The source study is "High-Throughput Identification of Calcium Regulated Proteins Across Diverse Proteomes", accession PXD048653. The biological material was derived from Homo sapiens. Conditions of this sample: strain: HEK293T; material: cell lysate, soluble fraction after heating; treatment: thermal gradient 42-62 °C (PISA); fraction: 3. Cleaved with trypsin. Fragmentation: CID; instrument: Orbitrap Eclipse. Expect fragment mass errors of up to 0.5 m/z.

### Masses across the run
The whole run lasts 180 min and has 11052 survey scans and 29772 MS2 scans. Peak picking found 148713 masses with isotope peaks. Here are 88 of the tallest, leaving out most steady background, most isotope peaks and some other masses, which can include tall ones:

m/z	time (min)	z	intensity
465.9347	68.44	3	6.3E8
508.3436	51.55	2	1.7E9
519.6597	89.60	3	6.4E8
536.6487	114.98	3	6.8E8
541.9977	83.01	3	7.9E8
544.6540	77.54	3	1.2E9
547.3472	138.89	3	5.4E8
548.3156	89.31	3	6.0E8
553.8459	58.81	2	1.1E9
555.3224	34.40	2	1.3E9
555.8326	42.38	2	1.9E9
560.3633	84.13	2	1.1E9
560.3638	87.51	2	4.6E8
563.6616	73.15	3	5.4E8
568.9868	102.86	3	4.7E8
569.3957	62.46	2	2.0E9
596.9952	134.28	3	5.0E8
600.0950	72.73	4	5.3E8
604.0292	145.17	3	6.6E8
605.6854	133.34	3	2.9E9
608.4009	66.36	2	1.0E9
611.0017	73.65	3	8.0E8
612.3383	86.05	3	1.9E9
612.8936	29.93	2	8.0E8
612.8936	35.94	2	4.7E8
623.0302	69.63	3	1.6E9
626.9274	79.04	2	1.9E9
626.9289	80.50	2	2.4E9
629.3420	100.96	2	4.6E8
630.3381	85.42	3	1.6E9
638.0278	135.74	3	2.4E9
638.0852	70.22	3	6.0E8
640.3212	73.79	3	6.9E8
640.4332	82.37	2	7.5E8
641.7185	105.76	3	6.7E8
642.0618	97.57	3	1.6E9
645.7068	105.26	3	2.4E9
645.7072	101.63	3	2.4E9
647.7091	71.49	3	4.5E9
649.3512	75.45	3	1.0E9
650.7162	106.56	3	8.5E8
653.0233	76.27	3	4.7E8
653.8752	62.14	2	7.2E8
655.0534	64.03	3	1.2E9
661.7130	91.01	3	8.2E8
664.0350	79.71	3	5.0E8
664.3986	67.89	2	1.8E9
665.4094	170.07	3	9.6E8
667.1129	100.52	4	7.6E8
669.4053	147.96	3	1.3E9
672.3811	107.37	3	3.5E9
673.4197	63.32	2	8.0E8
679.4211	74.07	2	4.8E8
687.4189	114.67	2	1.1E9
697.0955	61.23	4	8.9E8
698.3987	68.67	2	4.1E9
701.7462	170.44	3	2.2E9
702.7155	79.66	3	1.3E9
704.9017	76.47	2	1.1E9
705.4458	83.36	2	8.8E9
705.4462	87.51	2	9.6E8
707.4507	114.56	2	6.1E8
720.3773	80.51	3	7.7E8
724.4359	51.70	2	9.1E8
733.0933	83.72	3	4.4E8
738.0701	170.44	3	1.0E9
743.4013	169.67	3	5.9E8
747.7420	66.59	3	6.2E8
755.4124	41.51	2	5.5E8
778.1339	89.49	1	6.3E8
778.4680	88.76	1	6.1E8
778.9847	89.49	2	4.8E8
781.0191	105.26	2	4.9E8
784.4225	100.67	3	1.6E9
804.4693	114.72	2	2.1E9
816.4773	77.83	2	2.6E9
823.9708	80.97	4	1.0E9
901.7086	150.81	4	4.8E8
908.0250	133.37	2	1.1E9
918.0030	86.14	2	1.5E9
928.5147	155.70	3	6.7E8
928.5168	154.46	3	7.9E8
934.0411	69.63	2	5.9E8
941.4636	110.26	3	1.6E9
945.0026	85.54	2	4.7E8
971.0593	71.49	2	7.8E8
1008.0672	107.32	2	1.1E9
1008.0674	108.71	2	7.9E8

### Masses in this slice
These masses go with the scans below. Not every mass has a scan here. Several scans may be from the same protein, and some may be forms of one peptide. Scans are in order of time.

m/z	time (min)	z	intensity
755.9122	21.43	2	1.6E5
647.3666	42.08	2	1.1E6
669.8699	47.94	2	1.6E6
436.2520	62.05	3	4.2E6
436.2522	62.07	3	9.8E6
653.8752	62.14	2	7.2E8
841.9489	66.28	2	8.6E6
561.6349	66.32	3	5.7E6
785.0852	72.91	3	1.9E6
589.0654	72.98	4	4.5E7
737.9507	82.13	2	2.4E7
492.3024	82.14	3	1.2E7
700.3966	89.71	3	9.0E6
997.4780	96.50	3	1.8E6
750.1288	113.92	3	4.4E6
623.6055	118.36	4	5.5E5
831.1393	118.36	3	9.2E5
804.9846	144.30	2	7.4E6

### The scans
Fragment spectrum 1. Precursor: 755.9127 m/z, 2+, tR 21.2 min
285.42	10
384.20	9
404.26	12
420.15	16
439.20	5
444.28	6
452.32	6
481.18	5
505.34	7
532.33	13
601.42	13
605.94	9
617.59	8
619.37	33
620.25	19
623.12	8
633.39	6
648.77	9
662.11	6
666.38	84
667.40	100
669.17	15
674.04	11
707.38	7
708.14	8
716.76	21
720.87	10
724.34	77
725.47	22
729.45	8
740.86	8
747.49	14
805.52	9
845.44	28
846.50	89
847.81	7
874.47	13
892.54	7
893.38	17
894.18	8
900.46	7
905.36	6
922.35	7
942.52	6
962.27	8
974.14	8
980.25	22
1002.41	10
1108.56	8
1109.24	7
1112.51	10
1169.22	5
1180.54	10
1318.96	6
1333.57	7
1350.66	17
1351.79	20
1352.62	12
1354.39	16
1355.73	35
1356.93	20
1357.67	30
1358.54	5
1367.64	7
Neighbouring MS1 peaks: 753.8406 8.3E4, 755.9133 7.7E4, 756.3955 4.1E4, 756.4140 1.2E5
First choice: [+304.2071]-VQSPEPPAPER [confident]
Explained peaks: 285.42 (y5^2+) | 666.38 (y6) | 892.54 (y8) | 404.26 (b1) | 532.33 (b2) | 619.37 (b3) | 845.44 (b5) | 942.52 (b6) | 384.20 (y3-NH3) | 874.47 (y8-H2O) | 481.18 (y9-H2O^2+) | 601.42 (b3-H2O)

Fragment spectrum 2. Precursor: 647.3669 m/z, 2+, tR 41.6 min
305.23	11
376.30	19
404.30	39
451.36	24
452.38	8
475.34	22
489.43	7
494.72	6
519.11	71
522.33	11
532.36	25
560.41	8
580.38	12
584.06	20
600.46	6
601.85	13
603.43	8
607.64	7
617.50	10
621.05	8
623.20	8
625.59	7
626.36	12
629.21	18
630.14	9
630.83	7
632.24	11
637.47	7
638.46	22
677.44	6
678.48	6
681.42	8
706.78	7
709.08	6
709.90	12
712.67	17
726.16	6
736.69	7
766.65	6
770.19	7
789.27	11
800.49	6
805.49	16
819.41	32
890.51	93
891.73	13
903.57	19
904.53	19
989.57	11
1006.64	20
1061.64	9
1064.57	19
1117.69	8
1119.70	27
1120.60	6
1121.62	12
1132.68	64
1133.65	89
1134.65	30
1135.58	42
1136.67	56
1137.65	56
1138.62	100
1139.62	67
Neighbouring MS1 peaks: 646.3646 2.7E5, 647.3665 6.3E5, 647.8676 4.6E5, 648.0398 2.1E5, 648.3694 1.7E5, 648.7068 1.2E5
First choice: [+304.2071]-VAGLC[+57.0215]SNIR [confident]
Explained peaks: 489.43 (y4) | 819.41 (y7) | 890.51 (y8) | 404.30 (b1) | 475.34 (b2) | 532.36 (b3) | 805.49 (b5) | 1006.64 (b7) | 1119.70 (b8) | 989.57 (b7-NH3) | 376.30 (a1) | 638.46 (precursor-H2O^2+) | 1120.60 (b8 13C)

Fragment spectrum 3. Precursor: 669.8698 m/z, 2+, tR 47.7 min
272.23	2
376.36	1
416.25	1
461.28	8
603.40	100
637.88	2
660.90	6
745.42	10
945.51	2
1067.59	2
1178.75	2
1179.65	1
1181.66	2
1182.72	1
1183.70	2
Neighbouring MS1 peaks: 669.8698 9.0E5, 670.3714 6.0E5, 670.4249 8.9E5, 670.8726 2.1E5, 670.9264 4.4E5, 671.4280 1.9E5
First choice: [+304.2071]-AW[+31.9898]TVEQLR [tentative]
Explained peaks: 416.25 (y3) | 745.42 (y6) | 945.51 (y7-H2O) | 660.90 (precursor-H2O^2+)

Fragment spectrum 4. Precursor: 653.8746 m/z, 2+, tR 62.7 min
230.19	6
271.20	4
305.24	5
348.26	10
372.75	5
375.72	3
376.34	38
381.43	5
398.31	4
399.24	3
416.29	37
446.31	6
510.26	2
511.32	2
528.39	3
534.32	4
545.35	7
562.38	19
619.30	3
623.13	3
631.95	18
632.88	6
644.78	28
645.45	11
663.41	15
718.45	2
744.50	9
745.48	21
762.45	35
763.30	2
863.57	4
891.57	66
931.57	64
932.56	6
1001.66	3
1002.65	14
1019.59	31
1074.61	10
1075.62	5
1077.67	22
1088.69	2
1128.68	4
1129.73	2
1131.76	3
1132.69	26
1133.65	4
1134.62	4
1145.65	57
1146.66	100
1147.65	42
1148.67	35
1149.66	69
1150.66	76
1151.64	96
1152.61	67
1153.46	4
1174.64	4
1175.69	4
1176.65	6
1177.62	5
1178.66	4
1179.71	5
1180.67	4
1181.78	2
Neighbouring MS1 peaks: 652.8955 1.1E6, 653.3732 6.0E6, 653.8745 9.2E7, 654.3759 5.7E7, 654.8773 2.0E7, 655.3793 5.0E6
First choice: [+304.2071]-AWTVEQLR [confident]
Explained peaks: 416.29 (y3) | 545.35 (y4) | 745.48 (y6) | 931.57 (y7) | 376.34 (b1) | 562.38 (b2) | 663.41 (b3) | 762.45 (b4) | 891.57 (b5) | 1019.59 (b6) | 1132.69 (b7) | 271.20 (y2-NH3) | 398.31 (y3-H2O) | 528.39 (y4-NH3) | 744.50 (b4-H2O) | 1001.66 (b6-H2O) | 1002.65 (b6-NH3) | 348.26 (a1) | 534.32 (a2) | 863.57 (a5) | 644.78 (precursor-H2O^2+) | 763.30 (b4 13C) | 932.56 (y7 13C) | 1133.65 (b7 13C)

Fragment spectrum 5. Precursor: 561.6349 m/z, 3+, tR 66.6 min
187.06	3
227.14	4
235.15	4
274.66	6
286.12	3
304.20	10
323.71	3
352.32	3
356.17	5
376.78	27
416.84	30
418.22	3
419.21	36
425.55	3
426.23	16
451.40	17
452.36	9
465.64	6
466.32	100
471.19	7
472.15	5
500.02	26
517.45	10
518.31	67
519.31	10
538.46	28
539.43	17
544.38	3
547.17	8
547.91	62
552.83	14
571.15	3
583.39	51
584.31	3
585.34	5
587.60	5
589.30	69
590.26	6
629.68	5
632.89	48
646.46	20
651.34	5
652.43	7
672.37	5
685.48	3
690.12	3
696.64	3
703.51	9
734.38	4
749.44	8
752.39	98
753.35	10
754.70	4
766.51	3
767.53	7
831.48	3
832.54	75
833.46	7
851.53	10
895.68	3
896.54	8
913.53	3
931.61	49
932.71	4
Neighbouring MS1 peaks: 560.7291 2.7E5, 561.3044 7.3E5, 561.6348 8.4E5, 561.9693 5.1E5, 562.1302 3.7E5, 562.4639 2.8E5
First choice: [+304.2071]-LVEGEVYAVDER [confident]
Explained peaks: 304.20 (y2) | 419.21 (y3) | 518.31 (y4) | 589.30 (y5) | 752.39 (y6) | 376.78 (y6^2+) | 851.53 (y7) | 426.23 (y7^2+) | 517.45 (b2) | 646.46 (b3) | 703.51 (b4) | 832.54 (b5) | 931.61 (b6) | 466.32 (b6^2+) | 547.91 (b7^2+) | 583.39 (b8^2+) | 632.89 (b9^2+) | 734.38 (y6-H2O) | 685.48 (b4-H2O) | 913.53 (b6-H2O) | 590.26 (y5 13C) | 753.35 (y6 13C) | 932.71 (b6 13C)

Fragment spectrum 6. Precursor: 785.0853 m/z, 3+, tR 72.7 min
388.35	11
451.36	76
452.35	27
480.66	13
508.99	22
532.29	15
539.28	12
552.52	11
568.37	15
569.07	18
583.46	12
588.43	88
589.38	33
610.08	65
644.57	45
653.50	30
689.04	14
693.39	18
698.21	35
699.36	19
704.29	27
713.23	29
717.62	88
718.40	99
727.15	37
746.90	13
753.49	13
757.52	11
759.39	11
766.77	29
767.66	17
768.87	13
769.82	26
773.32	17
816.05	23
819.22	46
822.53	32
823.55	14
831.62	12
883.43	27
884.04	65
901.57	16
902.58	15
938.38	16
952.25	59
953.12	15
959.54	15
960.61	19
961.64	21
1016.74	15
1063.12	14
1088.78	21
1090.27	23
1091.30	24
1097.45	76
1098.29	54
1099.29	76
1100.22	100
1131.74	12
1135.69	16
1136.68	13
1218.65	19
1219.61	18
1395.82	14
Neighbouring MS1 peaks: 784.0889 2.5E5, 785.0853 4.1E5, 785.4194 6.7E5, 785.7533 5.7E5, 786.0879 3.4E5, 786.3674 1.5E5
First choice: [+304.2071]-FLQEHGSDSFLAEHK[+304.2071] [confident]
Explained peaks: 451.36 (y1) | 588.43 (y2) | 717.62 (y3) | 901.57 (y5) | 1135.69 (y7) | 568.37 (y7^2+) | 698.21 (y10^2+) | 766.77 (y11^2+) | 693.39 (b3) | 822.53 (b4) | 959.54 (b5) | 1016.74 (b6) | 508.99 (b6^2+) | 552.52 (b7^2+) | 1218.65 (b8) | 610.08 (b8^2+) | 653.50 (b9^2+) | 727.15 (b10^2+) | 819.22 (b12^2+) | 883.43 (b13^2+) | 952.25 (b14^2+) | 689.04 (y10-H2O^2+) | 644.57 (b9-H2O^2+) | 589.38 (y2 13C) | 823.55 (b4 13C) | 1136.68 (y7 13C) | 1219.61 (b8 13C)

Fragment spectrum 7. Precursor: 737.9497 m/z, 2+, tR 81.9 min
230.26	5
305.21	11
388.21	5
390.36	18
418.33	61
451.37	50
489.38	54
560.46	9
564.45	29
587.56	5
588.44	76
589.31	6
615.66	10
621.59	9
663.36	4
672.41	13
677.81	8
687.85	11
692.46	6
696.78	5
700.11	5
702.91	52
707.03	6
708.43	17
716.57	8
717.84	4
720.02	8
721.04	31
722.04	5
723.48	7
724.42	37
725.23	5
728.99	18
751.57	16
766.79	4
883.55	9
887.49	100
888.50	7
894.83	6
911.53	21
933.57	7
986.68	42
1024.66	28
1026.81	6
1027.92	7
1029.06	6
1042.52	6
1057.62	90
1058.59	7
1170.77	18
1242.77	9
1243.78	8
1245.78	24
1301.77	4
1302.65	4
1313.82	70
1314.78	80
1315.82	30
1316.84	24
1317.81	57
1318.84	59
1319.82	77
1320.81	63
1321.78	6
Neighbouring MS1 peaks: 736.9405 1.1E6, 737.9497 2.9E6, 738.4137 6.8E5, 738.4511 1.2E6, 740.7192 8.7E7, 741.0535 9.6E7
First choice: [+304.2071]-LAVYC[+57.0215]LK[+304.2071] [confident]
Explained peaks: 451.37 (y1) | 564.45 (y2) | 724.42 (y3) | 887.49 (y4) | 986.68 (y5) | 1057.62 (y6) | 418.33 (b1) | 489.38 (b2) | 588.44 (b3) | 751.57 (b4) | 911.53 (b5) | 1024.66 (b6) | 390.36 (a1) | 560.46 (a3) | 723.48 (a4) | 883.55 (a5) | 728.99 (precursor-H2O^2+) | 589.31 (b3 13C) | 725.23 (y3 13C) | 888.50 (y4 13C) | 1058.59 (y6 13C)

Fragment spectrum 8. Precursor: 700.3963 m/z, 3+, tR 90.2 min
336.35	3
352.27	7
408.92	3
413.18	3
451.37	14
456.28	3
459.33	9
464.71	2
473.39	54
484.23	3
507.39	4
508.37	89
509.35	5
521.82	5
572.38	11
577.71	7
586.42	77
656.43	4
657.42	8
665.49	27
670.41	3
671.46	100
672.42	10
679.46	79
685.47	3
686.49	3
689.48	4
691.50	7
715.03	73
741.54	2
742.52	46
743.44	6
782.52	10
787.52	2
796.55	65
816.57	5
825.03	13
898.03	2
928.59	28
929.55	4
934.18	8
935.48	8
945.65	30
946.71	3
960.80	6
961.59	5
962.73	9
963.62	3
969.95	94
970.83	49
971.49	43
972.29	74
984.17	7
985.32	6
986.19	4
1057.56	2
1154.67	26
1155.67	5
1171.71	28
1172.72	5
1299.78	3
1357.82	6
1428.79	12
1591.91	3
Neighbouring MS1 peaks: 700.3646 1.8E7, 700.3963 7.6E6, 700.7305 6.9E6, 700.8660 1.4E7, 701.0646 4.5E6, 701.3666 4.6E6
First choice: [+304.2071]-RLEIEPEWAYGK[+304.2071] [confident]
Explained peaks: 451.37 (y1) | 508.37 (y2) | 671.46 (y3) | 336.35 (y3^2+) | 742.52 (y4) | 928.59 (y5) | 1057.56 (y6) | 1154.67 (y7) | 352.27 (b3^2+) | 816.57 (b4) | 408.92 (b4^2+) | 945.65 (b5) | 473.39 (b5^2+) | 521.82 (b6^2+) | 1171.71 (b7) | 586.42 (b7^2+) | 1357.82 (b8) | 679.46 (b8^2+) | 1428.79 (b9) | 715.03 (b9^2+) | 1591.91 (b10) | 796.55 (b10^2+) | 825.03 (b11^2+) | 685.47 (b3-H2O) | 670.41 (b8-H2O^2+) | 787.52 (b10-H2O^2+) | 509.35 (y2 13C) | 672.42 (y3 13C) | 743.44 (y4 13C) | 929.55 (y5 13C) | 946.71 (b5 13C) | 1155.67 (y7 13C) | 1172.72 (b7 13C)

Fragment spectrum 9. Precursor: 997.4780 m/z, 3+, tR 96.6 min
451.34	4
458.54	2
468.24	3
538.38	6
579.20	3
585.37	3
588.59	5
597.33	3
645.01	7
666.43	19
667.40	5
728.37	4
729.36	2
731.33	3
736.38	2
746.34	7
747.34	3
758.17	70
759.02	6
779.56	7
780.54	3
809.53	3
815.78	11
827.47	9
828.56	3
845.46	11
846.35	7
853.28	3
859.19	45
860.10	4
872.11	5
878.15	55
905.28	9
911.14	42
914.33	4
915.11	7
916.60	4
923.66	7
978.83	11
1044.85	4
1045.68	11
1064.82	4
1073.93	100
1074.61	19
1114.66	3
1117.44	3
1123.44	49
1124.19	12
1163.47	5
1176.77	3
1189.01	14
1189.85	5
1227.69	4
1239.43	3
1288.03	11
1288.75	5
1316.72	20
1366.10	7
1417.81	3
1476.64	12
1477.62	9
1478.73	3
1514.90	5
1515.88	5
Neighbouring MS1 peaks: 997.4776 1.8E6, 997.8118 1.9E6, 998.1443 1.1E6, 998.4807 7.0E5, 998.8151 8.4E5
First choice: MEVGPTMVGDEQSDPELMQHLGASK[+304.2071] [confident]
Explained peaks: 451.34 (y1) | 538.38 (y2) | 666.43 (y4) | 779.56 (y5) | 916.60 (y6) | 1288.75 (y9) | 645.01 (y9^2+) | 1417.81 (y10) | 1514.90 (y11) | 758.17 (y11^2+) | 815.78 (y12^2+) | 859.19 (y13^2+) | 1073.93 (y17^2+) | 1123.44 (y18^2+) | 1189.01 (y19^2+) | 1288.03 (y21^2+) | 878.15 (y22^3+) | 911.14 (y23^3+) | 746.34 (b7) | 845.46 (b8) | 1476.64 (b14) | 597.33 (b6-H2O) | 728.37 (b7-H2O) | 827.47 (b8-H2O) | 667.40 (y4 13C) | 729.36 (b7-H2O 13C) | 747.34 (b7 13C) | 780.54 (y5 13C) | 828.56 (b8-H2O 13C) | 846.35 (b8 13C) | 1477.62 (b14 13C) | 1515.88 (y11 13C)

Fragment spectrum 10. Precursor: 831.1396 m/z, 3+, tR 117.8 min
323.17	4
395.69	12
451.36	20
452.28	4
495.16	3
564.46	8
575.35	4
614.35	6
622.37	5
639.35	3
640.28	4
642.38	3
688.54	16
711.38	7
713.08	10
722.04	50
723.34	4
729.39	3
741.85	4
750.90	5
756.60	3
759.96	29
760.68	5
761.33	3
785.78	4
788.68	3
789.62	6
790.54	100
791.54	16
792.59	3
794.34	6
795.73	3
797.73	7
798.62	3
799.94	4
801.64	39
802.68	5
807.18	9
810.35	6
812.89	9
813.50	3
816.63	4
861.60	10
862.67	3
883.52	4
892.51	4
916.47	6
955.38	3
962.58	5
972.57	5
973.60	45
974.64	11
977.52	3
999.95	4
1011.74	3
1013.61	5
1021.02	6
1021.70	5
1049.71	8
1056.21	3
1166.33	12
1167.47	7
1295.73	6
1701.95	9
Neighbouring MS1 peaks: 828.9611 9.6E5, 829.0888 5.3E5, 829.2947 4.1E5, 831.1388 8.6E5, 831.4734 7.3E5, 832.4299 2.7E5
First choice: [+304.2071]-AAGALLN[+0.9840]GPPQFSTAPEIK[+304.2071] [fairly confident]
Explained peaks: 451.36 (y1) | 564.46 (y2) | 790.54 (y4) | 395.69 (y4^2+) | 861.60 (y5) | 962.58 (y6) | 711.38 (y10^2+) | 759.96 (y11^2+) | 788.68 (y12^2+) | 575.35 (b4) | 688.54 (b5) | 801.64 (b6) | 916.47 (b7) | 973.60 (b8) | 1295.73 (b11) | 722.04 (b12^2+) | 1701.95 (b15) | 1021.02 (b18^2+) | 639.35 (b11-H2O^2+) | 713.08 (b12-H2O^2+) | 756.60 (b13-H2O^2+) | 807.18 (b14-H2O^2+) | 452.28 (y1 13C) | 791.54 (y4 13C) | 802.68 (b6 13C) | 862.67 (y5 13C) | 974.64 (b8 13C)

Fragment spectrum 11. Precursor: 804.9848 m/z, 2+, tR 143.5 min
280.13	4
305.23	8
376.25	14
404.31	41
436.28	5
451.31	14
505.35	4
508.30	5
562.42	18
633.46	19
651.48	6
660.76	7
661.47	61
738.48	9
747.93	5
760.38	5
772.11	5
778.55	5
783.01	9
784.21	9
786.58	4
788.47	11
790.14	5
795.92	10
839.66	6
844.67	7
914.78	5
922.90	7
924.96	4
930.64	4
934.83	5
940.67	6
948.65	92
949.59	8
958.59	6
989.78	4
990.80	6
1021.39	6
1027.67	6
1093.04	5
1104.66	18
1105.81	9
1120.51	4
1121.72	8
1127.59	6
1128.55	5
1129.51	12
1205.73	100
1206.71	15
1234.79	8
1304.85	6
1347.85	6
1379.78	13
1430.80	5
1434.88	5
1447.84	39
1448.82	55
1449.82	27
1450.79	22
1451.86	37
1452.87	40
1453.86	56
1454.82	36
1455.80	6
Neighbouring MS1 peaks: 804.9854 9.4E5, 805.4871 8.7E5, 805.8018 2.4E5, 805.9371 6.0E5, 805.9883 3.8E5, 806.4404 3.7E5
First choice: [+304.2071]-VTGVPLSYLLSR [confident]
Explained peaks: 651.48 (y5) | 738.48 (y6) | 948.65 (y8) | 1104.66 (y10) | 1205.73 (y11) | 404.31 (b1) | 505.35 (b2) | 562.42 (b3) | 661.47 (b4) | 958.59 (b7) | 1121.72 (b8) | 1234.79 (b9) | 1347.85 (b10) | 1434.88 (b11) | 940.67 (b7-H2O) | 376.25 (a1) | 633.46 (a4 or y5-H2O) | 795.92 (precursor-H2O^2+) | 949.59 (y8 13C) | 1105.81 (y10 13C) | 1206.71 (y11 13C)

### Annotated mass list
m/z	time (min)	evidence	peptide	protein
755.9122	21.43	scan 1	[+304.2071]-VQSPEPPAPER	SCRIB
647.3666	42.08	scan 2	[+304.2071]-VAGLC[+57.0215]SNIR	POLD1
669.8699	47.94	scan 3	[+304.2071]-AW[+31.9898]TVEQLR (only a guess)	FKBP3, if the peptide is right
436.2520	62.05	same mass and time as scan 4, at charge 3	[+304.2071]-AWTVEQLR	FKBP3
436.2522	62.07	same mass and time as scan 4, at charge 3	[+304.2071]-AWTVEQLR	FKBP3
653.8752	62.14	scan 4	[+304.2071]-AWTVEQLR	FKBP3
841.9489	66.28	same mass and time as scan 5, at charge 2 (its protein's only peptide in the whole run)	[+304.2071]-LVEGEVYAVDER	GGACT (rests on one peptide)
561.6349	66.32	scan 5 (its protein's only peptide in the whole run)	[+304.2071]-LVEGEVYAVDER	GGACT (rests on one peptide)
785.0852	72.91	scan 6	[+304.2071]-FLQEHGSDSFLAEHK[+304.2071]	FKBP3
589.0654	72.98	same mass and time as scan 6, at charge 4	[+304.2071]-FLQEHGSDSFLAEHK[+304.2071]	FKBP3
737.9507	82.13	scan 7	[+304.2071]-LAVYC[+57.0215]LK[+304.2071]	POLD1
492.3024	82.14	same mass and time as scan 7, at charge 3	[+304.2071]-LAVYC[+57.0215]LK[+304.2071]	POLD1
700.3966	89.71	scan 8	[+304.2071]-RLEIEPEWAYGK[+304.2071]	FKBP3
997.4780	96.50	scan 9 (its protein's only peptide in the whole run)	MEVGPTMVGDEQSDPELMQHLGASK[+304.2071]	GCHFR (rests on one peptide)
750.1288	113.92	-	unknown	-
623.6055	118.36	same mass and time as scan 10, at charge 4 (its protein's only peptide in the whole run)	[+304.2071]-AAGALLN[+0.9840]GPPQFSTAPEIK[+304.2071]	CNOT3 (rests on one peptide)
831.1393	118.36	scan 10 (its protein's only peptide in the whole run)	[+304.2071]-AAGALLN[+0.9840]GPPQFSTAPEIK[+304.2071]	CNOT3 (rests on one peptide)
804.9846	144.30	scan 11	[+304.2071]-VTGVPLSYLLSR	POLD1

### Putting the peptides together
- Scans 2, 7 and 11: 3 peptides of DNA polymerase delta catalytic subunit (POLD1, P28340). These scans cover residues 424-432, 508-514 and 538-549 of its 1107 residues.
- Scans 4, 6 and 8: 3 peptides of Peptidyl-prolyl cis-trans isomerase FKBP3 (FKBP3, Q00688). These scans cover residues 9-16, 28-42 and 189-200 of its 224 residues. Scan 3 may belong here too.